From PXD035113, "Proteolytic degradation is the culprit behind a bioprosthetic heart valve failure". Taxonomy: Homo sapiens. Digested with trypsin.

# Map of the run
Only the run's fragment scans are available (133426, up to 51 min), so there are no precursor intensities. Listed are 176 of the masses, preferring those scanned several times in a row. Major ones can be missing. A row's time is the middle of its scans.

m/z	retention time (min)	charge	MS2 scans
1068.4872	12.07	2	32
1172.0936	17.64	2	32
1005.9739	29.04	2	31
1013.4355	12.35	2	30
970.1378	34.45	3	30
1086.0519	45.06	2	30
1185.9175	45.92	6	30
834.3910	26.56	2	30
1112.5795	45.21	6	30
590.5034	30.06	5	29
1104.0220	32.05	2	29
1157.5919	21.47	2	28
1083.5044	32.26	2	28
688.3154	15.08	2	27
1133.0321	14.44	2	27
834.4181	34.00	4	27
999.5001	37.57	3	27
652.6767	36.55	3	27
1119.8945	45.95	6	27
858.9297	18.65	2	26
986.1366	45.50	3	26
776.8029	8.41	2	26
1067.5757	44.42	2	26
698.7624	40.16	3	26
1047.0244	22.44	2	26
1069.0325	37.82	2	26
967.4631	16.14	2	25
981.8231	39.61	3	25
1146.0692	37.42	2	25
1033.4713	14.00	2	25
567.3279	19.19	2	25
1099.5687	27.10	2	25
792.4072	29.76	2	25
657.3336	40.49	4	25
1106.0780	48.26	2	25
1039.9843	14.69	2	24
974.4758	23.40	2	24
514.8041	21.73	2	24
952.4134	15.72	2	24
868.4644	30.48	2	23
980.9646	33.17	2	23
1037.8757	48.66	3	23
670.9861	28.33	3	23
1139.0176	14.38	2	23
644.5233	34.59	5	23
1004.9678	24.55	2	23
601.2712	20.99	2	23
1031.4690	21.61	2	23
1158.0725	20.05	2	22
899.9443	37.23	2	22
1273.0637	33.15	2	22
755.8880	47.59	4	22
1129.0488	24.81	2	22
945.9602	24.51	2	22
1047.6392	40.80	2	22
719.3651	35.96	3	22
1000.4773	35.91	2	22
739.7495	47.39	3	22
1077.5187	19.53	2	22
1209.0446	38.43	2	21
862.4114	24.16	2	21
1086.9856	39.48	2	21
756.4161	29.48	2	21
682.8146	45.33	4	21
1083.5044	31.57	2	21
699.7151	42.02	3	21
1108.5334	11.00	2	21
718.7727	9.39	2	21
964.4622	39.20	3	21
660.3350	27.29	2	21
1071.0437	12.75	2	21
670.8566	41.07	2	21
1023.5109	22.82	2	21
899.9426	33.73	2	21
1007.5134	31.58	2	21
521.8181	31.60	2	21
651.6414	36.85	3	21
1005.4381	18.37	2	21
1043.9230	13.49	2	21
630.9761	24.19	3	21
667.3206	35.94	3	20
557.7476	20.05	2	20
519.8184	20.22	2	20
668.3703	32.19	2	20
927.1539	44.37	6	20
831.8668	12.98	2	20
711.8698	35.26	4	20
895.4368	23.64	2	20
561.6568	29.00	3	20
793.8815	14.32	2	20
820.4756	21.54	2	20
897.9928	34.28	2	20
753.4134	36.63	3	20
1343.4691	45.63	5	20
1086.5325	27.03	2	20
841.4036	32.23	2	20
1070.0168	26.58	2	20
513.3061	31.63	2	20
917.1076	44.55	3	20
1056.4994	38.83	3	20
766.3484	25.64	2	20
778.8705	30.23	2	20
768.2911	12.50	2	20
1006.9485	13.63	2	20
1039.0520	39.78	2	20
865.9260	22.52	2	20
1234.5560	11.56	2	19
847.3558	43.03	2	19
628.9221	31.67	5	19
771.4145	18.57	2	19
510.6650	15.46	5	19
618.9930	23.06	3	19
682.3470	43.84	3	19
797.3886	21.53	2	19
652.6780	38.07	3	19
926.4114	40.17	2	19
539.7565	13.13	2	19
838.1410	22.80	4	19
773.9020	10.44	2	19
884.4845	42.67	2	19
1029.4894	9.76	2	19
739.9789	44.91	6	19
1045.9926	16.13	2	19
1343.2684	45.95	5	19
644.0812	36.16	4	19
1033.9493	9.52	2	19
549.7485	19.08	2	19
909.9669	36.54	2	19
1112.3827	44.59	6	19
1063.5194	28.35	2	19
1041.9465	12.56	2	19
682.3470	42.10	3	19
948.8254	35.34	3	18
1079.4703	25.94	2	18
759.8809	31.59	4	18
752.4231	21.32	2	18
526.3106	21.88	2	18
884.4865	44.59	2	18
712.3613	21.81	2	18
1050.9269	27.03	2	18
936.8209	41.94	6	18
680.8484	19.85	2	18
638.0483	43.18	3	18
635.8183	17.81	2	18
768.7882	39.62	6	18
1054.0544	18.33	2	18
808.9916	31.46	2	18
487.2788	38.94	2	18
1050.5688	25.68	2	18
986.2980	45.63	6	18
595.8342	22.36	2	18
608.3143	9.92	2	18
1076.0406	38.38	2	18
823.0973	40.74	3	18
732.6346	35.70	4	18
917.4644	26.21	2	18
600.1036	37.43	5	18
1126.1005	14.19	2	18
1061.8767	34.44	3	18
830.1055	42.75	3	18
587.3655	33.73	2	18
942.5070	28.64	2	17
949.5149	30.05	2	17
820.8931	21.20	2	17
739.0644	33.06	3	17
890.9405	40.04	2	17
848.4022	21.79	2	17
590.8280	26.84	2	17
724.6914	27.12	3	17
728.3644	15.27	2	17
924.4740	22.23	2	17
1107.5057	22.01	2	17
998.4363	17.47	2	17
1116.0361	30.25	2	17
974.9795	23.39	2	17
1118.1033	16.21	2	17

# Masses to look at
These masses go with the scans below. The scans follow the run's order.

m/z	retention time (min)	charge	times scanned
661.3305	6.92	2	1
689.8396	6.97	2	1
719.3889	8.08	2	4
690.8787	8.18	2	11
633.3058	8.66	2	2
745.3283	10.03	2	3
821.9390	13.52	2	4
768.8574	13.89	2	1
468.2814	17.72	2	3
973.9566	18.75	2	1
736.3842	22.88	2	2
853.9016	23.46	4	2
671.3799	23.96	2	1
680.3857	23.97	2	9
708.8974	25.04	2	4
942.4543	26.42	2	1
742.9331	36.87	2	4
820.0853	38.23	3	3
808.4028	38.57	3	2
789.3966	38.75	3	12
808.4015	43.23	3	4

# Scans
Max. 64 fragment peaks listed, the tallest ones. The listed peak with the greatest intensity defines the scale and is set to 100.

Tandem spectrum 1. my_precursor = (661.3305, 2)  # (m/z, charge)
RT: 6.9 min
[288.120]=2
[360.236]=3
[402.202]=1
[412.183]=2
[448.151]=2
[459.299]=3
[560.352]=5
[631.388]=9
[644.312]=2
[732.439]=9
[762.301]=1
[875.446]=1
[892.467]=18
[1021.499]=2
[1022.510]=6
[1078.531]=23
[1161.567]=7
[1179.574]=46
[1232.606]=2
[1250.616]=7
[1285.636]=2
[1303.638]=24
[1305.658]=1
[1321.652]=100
Ranking:
1. AATGEC[Carbamidomethyl]TATVGKR | near certain
Ions assigned: 360.236 (y3), 459.299 (y4), 560.352 (y5), 631.388 (y6), 732.439 (y7), 892.467 (y8), 1021.499 (y9), 1078.531 (y10), 1179.574 (y11), 1250.616 (y12), 762.301 (b8), 875.446 (y8-NH3), 1161.567 (y11-H2O), 1232.606 (y12-H2O), 412.183 (b5-H2O), 1321.652 (precursor), 288.120 (internal TGE), 448.151 (internal TGEC[Carbamidomethyl])

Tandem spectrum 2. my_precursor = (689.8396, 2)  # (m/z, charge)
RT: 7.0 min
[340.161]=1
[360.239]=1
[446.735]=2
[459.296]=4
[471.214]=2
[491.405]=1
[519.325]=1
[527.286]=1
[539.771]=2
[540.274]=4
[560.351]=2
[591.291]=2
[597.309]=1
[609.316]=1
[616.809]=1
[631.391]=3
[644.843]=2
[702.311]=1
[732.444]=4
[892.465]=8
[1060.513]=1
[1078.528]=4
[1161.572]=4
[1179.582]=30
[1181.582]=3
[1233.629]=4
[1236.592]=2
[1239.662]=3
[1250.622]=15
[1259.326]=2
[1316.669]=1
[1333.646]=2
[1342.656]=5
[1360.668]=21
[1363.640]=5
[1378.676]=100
Ranking:
1. [Carbamidomethyl]-AATGEC[Carbamidomethyl]TATVGKR | toss-up
Ions assigned: 360.239 (y3), 459.296 (y4), 560.351 (y5), 631.391 (y6), 732.444 (y7), 892.465 (y8), 446.735 (y8++), 1078.528 (y10), 539.771 (y10++), 1179.582 (y11), 1250.622 (y12), 1060.513 (y10-H2O), 1161.572 (y11-H2O), 616.809 (y12-H2O++), 340.161 (b4-H2O), 1378.676 (precursor)

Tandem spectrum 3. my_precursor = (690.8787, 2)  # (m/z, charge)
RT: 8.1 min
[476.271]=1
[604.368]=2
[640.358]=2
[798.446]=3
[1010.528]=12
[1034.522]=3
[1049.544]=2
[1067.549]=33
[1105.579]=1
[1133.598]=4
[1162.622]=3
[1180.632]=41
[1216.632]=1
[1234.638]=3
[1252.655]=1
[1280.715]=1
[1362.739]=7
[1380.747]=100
Ranking:
1. TVIGPDGHKEVTK | near certain
Ions assigned: 476.271 (y4), 604.368 (y5), 798.446 (y7), 1010.528 (y9), 1067.549 (y10), 1180.632 (y11), 640.358 (y12++), 1034.522 (b10), 1133.598 (b11), 1234.638 (b12), 1049.544 (y10-H2O), 1162.622 (y11-H2O), 1216.632 (b12-H2O), 1380.747 (precursor)

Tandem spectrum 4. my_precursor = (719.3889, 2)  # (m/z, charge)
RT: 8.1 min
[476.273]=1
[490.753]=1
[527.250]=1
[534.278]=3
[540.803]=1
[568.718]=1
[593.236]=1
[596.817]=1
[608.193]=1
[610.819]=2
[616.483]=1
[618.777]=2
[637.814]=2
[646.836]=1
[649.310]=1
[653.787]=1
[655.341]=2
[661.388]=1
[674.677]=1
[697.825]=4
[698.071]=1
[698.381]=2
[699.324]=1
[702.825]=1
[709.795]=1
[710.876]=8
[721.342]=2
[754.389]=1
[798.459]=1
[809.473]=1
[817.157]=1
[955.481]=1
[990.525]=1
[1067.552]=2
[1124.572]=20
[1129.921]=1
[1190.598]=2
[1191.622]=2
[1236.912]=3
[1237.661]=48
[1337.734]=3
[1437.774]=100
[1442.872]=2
Compared with scan 3, the neutral mass is about 57.02 Da heavier. Recurring here: scan 3's y4. Shifted by that mass: scan 3's y5 to 661.388, y9 to 1067.552, y10 to 1124.572, y11 to 1237.661.
Ranking:
1. TVIGPDGHK[Carbamidomethyl]EVTK | likely
Ions assigned: 476.273 (y4), 661.388 (y5), 798.459 (y6), 1067.552 (y9), 534.278 (y9++), 1124.572 (y10), 1237.661 (y11), 610.819 (y11-NH3++), 637.814 (b12-NH3++), 710.876 (precursor-NH3++), 1437.774 (precursor)

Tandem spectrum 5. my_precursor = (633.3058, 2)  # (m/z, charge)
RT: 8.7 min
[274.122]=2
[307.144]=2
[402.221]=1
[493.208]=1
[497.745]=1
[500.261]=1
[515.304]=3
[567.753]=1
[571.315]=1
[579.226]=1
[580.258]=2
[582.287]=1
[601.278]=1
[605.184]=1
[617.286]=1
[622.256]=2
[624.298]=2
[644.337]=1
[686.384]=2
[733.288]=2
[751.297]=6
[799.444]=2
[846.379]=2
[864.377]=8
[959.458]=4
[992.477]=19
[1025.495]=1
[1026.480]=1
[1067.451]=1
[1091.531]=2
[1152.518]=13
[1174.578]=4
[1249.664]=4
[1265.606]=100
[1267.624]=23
Ranking:
1. RAGQSVSLC[Carbamidomethyl]C[Carbamidomethyl]K | likely
Ions assigned: 307.144 (y2), 580.258 (y4), 500.261 (b5), 799.444 (b8), 624.298 (precursor-H2O++), 1265.606 (precursor)
Apparently also in the isolation window: LC[Carbamidomethyl]KIEEADC[Carbamidomethyl]K [z=2] - 274.122 (b2), 402.221 (b3), 493.208 (y4), 515.304 (b4), 751.297 (y6), 864.377 (y7), 959.458 (b8), 992.477 (y8)

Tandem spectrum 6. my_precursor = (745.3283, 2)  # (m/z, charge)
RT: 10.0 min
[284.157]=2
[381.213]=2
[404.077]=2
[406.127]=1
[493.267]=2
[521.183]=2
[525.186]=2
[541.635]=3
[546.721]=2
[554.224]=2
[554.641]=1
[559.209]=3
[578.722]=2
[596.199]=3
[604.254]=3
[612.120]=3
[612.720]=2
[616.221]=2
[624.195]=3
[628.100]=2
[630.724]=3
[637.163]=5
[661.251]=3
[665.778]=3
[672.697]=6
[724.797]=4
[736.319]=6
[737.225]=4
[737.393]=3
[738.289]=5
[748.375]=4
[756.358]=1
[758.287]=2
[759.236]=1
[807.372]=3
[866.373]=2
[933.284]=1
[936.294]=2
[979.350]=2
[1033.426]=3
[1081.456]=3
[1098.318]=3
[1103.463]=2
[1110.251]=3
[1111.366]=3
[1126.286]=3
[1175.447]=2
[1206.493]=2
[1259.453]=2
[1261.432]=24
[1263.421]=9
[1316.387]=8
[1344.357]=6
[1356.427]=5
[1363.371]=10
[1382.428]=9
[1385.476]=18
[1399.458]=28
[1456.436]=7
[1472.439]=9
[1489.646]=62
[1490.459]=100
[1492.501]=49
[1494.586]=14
Ranking:
1. SPVVQDC[Carbamidomethyl]YHGDGR | very likely
Ions assigned: 979.350 (y8), 554.224 (y9++), 1206.493 (y10), 284.157 (b3), 736.319 (precursor-H2O++), 1489.646 (precursor)

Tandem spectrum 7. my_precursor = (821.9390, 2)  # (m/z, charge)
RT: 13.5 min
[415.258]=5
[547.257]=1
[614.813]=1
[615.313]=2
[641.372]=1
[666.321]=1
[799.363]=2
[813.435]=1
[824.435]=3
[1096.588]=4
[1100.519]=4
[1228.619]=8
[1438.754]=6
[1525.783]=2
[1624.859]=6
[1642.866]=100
Ranking:
1. TSETKHDTSLKPISV | very likely
Ions assigned: 415.258 (y4), 1096.588 (y10), 799.363 (b7), 1100.519 (b10), 1228.619 (b11), 614.813 (b11++), 1438.754 (b13), 1525.783 (b14), 666.321 (b6-H2O), 813.435 (precursor-NH3++), 1642.866 (precursor)

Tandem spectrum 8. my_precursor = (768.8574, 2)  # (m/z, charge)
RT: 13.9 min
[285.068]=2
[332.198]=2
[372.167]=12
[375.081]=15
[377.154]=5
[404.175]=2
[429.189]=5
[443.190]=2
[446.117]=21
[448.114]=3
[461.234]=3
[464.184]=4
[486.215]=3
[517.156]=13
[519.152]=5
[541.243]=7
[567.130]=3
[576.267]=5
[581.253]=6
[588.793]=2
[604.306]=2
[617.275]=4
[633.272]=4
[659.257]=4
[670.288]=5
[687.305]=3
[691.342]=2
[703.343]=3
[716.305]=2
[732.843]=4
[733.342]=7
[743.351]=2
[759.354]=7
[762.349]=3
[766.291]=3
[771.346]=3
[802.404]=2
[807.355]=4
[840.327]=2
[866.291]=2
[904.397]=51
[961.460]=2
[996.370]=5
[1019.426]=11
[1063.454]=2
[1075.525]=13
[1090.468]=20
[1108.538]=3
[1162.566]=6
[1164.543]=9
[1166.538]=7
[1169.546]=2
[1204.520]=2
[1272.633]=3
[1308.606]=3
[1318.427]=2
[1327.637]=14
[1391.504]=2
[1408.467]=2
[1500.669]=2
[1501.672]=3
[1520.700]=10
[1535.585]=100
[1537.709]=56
Ranking:
1. AHYGGFTVQN[Deamidated]EANK | toss-up
Ions assigned: 332.198 (y3), 461.234 (y4), 576.267 (y5), 1108.538 (y10), 733.342 (y13++), 372.167 (b3), 429.189 (b4), 486.215 (b5), 633.272 (b6), 961.460 (b9), 687.305 (y6-NH3), 716.305 (b7-H2O)

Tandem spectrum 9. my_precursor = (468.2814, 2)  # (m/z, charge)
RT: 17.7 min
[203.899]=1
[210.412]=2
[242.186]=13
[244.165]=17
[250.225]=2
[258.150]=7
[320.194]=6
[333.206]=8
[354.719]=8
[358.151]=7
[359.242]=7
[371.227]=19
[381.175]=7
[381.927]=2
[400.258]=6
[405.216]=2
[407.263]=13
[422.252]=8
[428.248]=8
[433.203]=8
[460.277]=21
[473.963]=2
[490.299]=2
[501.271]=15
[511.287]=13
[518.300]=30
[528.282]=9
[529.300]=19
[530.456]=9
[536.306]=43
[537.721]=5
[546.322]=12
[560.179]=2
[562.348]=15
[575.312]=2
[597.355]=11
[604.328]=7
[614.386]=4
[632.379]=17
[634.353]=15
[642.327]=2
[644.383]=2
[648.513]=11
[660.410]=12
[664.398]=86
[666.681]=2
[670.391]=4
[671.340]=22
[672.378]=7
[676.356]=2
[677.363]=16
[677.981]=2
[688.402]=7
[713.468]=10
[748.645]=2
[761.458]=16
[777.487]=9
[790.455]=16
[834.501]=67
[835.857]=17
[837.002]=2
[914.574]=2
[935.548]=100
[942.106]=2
Ranking:
1. TGLKEFLK | near certain
Ions assigned: 407.263 (y3), 536.306 (y4), 664.398 (y5), 777.487 (y6), 834.501 (y7), 400.258 (b4), 529.300 (b5), 676.356 (b6), 242.186 (y2-H2O), 518.300 (y4-H2O), 511.287 (b5-H2O), 244.165 (a3), 935.548 (precursor), 371.227 (internal LKE), 428.248 (internal GLKE)

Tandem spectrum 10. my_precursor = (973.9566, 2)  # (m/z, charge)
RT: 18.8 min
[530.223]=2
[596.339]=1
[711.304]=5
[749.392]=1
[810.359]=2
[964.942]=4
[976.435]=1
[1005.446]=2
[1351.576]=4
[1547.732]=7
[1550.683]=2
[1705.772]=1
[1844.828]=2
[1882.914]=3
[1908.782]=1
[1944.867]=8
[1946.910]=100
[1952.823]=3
Ranking:
1. LQGTPVAQM[Oxidation]TEDAVDAER | toss-up
Ions assigned: 1005.446 (y9), 1351.576 (y12), 1705.772 (y16), 596.339 (b6), 964.942 (precursor-H2O++), 1946.910 (precursor)

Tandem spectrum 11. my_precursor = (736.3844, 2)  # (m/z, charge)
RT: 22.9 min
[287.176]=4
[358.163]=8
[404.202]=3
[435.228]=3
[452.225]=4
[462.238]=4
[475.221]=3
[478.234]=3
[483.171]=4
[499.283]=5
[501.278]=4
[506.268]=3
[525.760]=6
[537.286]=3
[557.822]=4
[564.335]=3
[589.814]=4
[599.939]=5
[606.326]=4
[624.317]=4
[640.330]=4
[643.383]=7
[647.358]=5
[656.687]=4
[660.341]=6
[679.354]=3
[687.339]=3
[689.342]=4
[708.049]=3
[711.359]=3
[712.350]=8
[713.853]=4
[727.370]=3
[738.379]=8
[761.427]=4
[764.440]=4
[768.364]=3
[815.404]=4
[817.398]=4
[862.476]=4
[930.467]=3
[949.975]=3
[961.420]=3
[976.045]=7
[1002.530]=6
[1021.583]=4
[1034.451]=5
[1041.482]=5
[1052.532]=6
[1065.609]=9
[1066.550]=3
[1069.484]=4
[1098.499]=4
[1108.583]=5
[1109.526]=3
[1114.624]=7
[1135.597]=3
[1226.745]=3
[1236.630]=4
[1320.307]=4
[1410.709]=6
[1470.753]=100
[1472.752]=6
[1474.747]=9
Ranking:
1. YNELLKSYQWK | very likely
Ions assigned: 624.317 (y4), 711.359 (y5), 1065.609 (y8), 761.427 (b6), 506.268 (b8++), 727.370 (precursor-H2O++)

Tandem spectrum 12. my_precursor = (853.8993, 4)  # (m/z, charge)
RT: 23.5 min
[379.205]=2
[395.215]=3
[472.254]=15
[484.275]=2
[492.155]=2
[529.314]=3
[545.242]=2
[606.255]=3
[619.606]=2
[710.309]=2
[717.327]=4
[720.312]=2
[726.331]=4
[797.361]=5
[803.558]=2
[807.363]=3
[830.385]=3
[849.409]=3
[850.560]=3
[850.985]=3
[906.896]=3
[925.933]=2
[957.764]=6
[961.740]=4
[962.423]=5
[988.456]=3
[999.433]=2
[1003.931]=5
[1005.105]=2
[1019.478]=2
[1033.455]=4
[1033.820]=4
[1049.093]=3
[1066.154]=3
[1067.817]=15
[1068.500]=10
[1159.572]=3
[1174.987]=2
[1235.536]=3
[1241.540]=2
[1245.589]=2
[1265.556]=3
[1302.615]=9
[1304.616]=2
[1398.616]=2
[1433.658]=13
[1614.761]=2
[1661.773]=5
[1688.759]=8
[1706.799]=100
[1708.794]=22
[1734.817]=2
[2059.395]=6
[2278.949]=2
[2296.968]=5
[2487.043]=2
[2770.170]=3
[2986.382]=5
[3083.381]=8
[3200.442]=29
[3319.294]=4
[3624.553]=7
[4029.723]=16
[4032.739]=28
Ranking:
1. LVTDLTKVH[Carbamidomethyl]TEC[Carbamidomethyl]C[Carbamidomethyl]HGDLLEC[Carbamidomethyl]ADDRADLAK | long shot
2. LVTDLTK[Carbamidomethyl]VHTEC[Carbamidomethyl]C[Carbamidomethyl]HGDLLEC[Carbamidomethyl]ADDRADLAK | long shot
3. [Carbamidomethyl]-LVTDLTKVHTEC[Carbamidomethyl]C[Carbamidomethyl]HGDLLEC[Carbamidomethyl]ADDRADLAK | long shot
4. LVTD[Carbamidomethyl]LTKVHTEC[Carbamidomethyl]C[Carbamidomethyl]HGDLLEC[Carbamidomethyl]ADDRADLAK | long shot
The doubt is over which residue is modified.
Ions assigned (first sequence): 1661.773 (y15), 1174.987 (y20++), 957.764 (y24+++), 3200.442 (y27), 1614.761 (b13), 962.423 (b16++), 1734.817 (b14-NH3), 849.409 (precursor-H2O++++), 1706.799 (precursor++)

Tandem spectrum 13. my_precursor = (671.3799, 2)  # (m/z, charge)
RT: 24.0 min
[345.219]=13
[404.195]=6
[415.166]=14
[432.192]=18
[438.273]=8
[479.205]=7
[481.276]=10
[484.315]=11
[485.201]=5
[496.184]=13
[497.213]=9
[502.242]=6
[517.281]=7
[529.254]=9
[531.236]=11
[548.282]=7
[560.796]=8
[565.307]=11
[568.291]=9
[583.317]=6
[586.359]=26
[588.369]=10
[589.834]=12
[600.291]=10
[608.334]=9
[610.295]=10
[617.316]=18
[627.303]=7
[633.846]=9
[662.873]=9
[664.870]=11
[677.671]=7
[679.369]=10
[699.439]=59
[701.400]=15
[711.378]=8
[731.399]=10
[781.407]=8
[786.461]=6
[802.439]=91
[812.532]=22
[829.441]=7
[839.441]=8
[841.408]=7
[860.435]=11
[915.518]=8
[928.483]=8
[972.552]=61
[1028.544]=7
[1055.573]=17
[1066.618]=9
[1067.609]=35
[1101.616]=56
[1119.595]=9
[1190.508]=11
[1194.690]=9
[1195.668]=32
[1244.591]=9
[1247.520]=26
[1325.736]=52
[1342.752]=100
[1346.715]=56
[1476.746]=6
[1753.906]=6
Ranking:
1. FQNS[Dehydrated]AILTIQPK | likely
Ions assigned: 586.359 (y5), 699.439 (y6), 812.532 (y7), 1066.618 (y10), 1194.690 (y11), 1195.668 (b11), 839.441 (b8-H2O), 662.873 (precursor-NH3++)

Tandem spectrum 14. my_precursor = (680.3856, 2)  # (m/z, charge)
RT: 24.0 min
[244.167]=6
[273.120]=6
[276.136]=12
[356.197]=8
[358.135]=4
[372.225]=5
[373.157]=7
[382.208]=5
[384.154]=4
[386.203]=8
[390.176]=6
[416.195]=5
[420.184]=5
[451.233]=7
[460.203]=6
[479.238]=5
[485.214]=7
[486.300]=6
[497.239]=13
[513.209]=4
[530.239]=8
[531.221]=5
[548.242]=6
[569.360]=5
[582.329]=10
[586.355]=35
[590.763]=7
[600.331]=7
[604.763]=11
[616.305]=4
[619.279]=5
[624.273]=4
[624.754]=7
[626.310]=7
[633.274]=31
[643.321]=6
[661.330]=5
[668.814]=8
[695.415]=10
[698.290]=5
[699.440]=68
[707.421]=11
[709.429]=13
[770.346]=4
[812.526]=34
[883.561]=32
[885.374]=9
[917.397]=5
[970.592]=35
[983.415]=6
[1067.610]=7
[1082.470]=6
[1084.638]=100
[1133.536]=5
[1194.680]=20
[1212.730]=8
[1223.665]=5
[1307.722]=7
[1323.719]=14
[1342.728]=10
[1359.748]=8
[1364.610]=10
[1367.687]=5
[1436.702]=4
Ranking:
1. FQNSAILTIQPK | near certain
Ions assigned: 244.167 (y2), 372.225 (y3), 586.355 (y5), 699.440 (y6), 812.526 (y7), 883.561 (y8), 970.592 (y9), 1084.638 (y10), 276.136 (b2), 390.176 (b3), 548.242 (b5), 661.330 (b6), 1067.610 (y10-NH3), 1194.680 (y11-H2O), 530.239 (b5-H2O), 531.221 (b5-NH3), 643.321 (b6-H2O), 273.120 (internal NSA), 386.203 (internal NSAI)

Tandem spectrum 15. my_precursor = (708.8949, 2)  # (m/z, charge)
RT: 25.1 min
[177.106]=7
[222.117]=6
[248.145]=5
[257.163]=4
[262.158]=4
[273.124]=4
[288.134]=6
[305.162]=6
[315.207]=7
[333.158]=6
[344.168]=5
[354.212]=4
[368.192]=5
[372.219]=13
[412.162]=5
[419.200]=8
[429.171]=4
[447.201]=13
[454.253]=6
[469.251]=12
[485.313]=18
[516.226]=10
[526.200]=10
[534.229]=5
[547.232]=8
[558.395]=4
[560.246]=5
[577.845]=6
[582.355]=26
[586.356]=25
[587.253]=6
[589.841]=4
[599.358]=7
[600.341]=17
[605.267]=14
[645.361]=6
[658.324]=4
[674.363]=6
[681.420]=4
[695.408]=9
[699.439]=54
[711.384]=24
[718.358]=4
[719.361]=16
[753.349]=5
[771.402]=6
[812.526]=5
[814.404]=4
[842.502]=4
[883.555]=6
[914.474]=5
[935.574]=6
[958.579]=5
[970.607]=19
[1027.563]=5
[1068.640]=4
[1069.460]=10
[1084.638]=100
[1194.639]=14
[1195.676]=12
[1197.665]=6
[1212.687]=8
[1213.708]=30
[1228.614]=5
Compared with scan 14, the neutral mass is about 57.02 Da heavier. Shared peaks include that scan's y3, y5, y6, y7, y8, y9 and y10. Shifted by that mass: that scan's b2 to 333.158, b3 to 447.201, b5 to 605.267, b6 to 718.358.
Ranking:
1. [Carbamidomethyl]-FQNSAILTIQPK | very likely
Ions assigned: 372.219 (y3), 485.313 (y4), 586.356 (y5), 699.439 (y6), 812.526 (y7), 883.555 (y8), 970.607 (y9), 1084.638 (y10), 1212.687 (y11), 333.158 (b2), 447.201 (b3), 534.229 (b4), 605.267 (b5), 718.358 (b6), 354.212 (y3-H2O), 681.420 (y6-H2O), 1195.676 (y11-NH3), 516.226 (b4-H2O), 587.253 (b5-H2O), 814.404 (b7-NH3), 914.474 (b8-H2O), 1027.563 (b9-H2O), 305.162 (a2), 419.200 (a3)

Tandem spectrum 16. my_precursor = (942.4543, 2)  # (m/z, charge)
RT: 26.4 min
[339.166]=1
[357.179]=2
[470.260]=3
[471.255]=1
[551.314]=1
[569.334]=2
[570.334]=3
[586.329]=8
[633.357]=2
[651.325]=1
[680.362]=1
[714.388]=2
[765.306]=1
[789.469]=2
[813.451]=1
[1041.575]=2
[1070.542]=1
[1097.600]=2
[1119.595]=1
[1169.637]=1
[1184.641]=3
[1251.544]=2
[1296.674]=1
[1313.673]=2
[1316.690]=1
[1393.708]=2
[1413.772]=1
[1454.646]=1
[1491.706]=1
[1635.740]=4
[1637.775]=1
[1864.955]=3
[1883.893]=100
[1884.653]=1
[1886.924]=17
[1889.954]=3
Ranking:
1. TFGSGEADC[Carbamidomethyl]GLRPLFEK | very likely
Ions assigned: 633.357 (y5), 789.469 (y6), 1119.595 (y9), 1491.706 (y13), 765.306 (b8), 1251.544 (b12), 1883.893 (precursor)

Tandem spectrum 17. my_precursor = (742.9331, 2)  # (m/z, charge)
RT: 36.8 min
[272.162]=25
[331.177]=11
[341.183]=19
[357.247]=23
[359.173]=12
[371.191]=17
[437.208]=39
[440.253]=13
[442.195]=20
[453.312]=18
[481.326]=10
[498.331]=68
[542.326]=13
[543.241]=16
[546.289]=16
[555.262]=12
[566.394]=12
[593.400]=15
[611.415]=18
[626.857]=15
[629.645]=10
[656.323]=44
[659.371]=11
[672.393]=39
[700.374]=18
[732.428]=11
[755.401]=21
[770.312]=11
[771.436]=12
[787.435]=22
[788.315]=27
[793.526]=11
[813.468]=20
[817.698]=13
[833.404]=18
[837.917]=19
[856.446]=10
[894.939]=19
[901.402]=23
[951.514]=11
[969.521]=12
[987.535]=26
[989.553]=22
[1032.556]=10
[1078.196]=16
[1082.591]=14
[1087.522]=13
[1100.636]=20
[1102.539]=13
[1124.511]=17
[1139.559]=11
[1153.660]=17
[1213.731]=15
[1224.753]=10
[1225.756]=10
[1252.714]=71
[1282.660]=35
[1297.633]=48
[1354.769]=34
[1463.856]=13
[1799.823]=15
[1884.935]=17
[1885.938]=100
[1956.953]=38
Ranking:
1. TGLLLLSDPDKVTI | near certain
Ions assigned: 672.393 (y6), 787.435 (y7), 987.535 (y9), 1100.636 (y10), 272.162 (b3), 498.331 (b5), 611.415 (b6), 813.468 (b8), 1153.660 (b11), 1252.714 (b12), 626.857 (b12++), 856.446 (y8-H2O), 969.521 (y9-H2O), 1082.591 (y10-H2O), 593.400 (b6-H2O), 341.183 (internal PDK), 440.253 (internal PDKV)

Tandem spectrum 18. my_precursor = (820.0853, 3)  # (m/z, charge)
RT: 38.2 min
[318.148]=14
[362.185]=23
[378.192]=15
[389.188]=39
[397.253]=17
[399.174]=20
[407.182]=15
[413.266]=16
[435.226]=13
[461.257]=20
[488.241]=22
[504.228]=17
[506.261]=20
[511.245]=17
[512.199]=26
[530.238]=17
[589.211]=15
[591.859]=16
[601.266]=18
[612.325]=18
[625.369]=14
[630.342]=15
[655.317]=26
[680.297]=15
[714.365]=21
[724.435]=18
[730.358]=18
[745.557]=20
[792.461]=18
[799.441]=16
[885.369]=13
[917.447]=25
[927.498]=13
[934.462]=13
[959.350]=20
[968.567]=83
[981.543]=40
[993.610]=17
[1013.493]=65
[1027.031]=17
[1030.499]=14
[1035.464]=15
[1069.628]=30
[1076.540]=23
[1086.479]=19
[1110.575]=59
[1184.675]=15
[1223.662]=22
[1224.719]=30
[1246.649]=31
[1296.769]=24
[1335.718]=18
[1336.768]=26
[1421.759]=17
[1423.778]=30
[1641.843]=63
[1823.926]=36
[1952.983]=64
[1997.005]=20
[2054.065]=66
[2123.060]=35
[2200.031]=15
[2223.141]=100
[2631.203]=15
Ranking:
1. AYTAVEGDEVSLLEGEAVEVIHK | near certain
Ions assigned: 397.253 (y3), 625.369 (y5), 724.435 (y6), 981.543 (y9), 1110.575 (y10), 1223.662 (y11), 612.325 (y11++), 1336.768 (y12), 1423.778 (y13), 1823.926 (y17), 1952.983 (y18), 2123.060 (y20), 506.261 (b5), 1035.464 (b10), 318.148 (b3-H2O), 389.188 (b4-H2O), 488.241 (b5-H2O), 435.226 (internal YTAV)

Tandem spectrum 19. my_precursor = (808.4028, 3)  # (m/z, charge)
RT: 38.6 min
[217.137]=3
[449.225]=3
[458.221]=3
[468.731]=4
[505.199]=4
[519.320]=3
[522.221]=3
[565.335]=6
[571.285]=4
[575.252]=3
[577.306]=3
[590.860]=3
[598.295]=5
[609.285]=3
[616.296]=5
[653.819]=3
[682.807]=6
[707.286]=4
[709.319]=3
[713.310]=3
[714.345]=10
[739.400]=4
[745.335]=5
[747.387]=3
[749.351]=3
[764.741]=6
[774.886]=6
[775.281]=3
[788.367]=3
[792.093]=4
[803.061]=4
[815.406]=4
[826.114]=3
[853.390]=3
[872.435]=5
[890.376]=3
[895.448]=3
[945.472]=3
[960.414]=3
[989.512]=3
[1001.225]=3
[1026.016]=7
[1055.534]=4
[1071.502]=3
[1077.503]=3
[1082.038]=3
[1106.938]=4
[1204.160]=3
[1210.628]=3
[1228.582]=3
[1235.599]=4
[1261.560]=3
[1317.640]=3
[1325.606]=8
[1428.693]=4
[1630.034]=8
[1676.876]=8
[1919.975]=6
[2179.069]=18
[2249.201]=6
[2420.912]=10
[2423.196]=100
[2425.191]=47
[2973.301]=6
Ranking:
1. MLEEIMKYEASILTHD[Carbamidomethyl]SSIR | long shot
2. MLEEIMKYEASILTH[Carbamidomethyl]DSSIR | long shot
3. MLEEIMKYE[Carbamidomethyl]ASILTHDSSIR | long shot
The doubt is over which residue is modified.
Ions assigned (first sequence): 872.435 (y7), 774.886 (y13++), 1676.876 (y14), 2179.069 (y18), 616.296 (b5), 1325.606 (b11), 895.448 (b15++), 598.295 (b5-H2O), 217.137 (a2), 2423.196 (precursor)

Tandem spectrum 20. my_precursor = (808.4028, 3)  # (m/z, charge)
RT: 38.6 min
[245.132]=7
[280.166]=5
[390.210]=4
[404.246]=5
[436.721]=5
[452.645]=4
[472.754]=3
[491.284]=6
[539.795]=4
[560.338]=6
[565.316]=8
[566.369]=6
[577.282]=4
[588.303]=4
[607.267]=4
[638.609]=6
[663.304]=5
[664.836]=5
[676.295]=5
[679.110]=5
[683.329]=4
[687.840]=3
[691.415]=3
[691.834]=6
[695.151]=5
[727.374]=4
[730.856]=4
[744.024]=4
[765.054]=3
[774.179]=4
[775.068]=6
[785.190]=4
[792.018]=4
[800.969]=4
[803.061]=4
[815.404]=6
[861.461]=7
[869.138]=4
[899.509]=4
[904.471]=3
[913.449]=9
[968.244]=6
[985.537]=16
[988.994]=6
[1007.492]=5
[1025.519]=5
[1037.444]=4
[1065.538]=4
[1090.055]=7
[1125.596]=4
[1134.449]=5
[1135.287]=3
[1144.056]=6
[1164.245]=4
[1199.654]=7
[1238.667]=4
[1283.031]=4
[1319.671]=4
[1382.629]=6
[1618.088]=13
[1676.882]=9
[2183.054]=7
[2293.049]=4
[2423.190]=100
Ranking:
1. MLEEIMK[Carbamidomethyl]YEASILTHDSSIR | long shot
2. MLEEIMKYE[Carbamidomethyl]ASILTHDSSIR | long shot
The doubt is over which residue is modified.
Ions assigned (first sequence): 815.404 (y7), 1199.654 (y11), 664.836 (y12++), 1676.882 (y14), 904.471 (y15++), 1025.519 (y17++), 1090.055 (y18++), 245.132 (b2), 1382.629 (b11), 691.834 (b11++)

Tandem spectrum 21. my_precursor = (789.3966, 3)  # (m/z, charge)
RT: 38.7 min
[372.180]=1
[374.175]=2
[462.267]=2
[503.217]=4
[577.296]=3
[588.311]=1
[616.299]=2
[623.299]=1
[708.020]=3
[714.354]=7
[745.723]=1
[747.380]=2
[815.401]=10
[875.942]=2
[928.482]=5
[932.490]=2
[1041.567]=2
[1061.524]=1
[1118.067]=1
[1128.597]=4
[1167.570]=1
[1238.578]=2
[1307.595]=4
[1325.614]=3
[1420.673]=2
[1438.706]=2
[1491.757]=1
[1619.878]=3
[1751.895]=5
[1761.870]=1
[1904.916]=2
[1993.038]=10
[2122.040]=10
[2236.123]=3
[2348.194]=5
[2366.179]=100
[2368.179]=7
Ranking:
1. MLEEIMKYEASILTHDSSIR | near certain
Ions assigned: 462.267 (y4), 577.296 (y5), 714.354 (y6), 815.401 (y7), 928.482 (y8), 1041.567 (y9), 1128.597 (y10), 1491.757 (y13), 875.942 (y15++), 932.490 (y16++), 1993.038 (y17), 2122.040 (y18), 1061.524 (y18++), 708.020 (y18+++), 1118.067 (y19++), 374.175 (b3), 503.217 (b4), 616.299 (b5), 1238.578 (b10), 1325.614 (b11), 1438.706 (b12), 1904.916 (b16), 1307.595 (b11-H2O), 1420.673 (b12-H2O), 2366.179 (precursor)

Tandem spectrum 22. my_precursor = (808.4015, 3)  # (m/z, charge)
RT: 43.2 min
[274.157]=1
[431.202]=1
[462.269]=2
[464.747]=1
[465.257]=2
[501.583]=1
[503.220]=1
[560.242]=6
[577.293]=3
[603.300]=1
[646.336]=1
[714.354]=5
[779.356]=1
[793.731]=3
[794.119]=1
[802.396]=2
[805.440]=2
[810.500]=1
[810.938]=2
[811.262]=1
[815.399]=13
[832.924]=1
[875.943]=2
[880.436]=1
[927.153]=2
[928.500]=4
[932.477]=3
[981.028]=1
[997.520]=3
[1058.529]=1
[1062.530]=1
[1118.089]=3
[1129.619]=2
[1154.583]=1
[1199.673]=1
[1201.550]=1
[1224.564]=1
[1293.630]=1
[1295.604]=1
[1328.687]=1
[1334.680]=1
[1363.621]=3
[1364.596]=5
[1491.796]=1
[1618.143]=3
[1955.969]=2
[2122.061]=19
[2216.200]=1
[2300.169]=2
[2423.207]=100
Relative to scan 21, the neutral mass is about 57.01 Da heavier. Recurring here: scan 21's y5, y6, y7, y8, y15++, y16++, y18 and y19++. Shifted by that mass: that scan's b4 to 560.242, b10 to 1295.604.
Ranking:
1. [Carbamidomethyl]-MLEEIMKYEASILTHDSSIR | likely
2. M[Carbamidomethyl]LEEIMKYEASILTHDSSIR | long shot
The doubt is over which residue is modified.
Ions assigned (first sequence): 462.269 (y4), 577.293 (y5), 714.354 (y6), 815.399 (y7), 928.500 (y8), 464.747 (y8++), 1328.687 (y12), 875.943 (y15++), 932.477 (y16++), 2122.061 (y18), 1118.089 (y19++), 431.202 (b3), 560.242 (b4), 1224.564 (b9), 1295.604 (b10), 1364.596 (b11-H2O), 274.157 (a2), 802.396 (precursor-H2O+++), 2423.207 (precursor), 503.220 (internal EEIM)

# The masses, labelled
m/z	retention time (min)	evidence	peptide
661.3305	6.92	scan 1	AATGEC[Carbamidomethyl]TATVGKR
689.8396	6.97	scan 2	[Carbamidomethyl]-AATGEC[Carbamidomethyl]TATVGKR (only a guess)
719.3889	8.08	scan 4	TVIGPDGHK[Carbamidomethyl]EVTK (uncertain)
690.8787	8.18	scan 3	TVIGPDGHKEVTK
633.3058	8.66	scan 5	RAGQSVSLC[Carbamidomethyl]C[Carbamidomethyl]K (uncertain)
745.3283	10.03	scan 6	SPVVQDC[Carbamidomethyl]YHGDGR
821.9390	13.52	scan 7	TSETKHDTSLKPISV
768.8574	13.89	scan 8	AHYGGFTVQN[Deamidated]EANK (uncertain)
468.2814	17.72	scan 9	TGLKEFLK
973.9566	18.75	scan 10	LQGTPVAQM[Oxidation]TEDAVDAER (uncertain)
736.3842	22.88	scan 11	YNELLKSYQWK
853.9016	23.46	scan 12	LVTDLTKVH[Carbamidomethyl]TEC[Carbamidomethyl]C[Carbamidomethyl]HGDLLEC[Carbamidomethyl]ADDRADLAK (only a guess)
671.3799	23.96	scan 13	FQNS[Dehydrated]AILTIQPK (uncertain)
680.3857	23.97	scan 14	FQNSAILTIQPK
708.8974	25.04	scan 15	[Carbamidomethyl]-FQNSAILTIQPK
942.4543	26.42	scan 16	TFGSGEADC[Carbamidomethyl]GLRPLFEK
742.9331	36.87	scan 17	TGLLLLSDPDKVTI
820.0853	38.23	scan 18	AYTAVEGDEVSLLEGEAVEVIHK
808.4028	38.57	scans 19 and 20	MLEEIMK[Carbamidomethyl]YEASILTHDSSIR (only a guess)
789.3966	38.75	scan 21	MLEEIMKYEASILTHDSSIR
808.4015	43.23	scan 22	[Carbamidomethyl]-MLEEIMKYEASILTHDSSIR (site uncertain)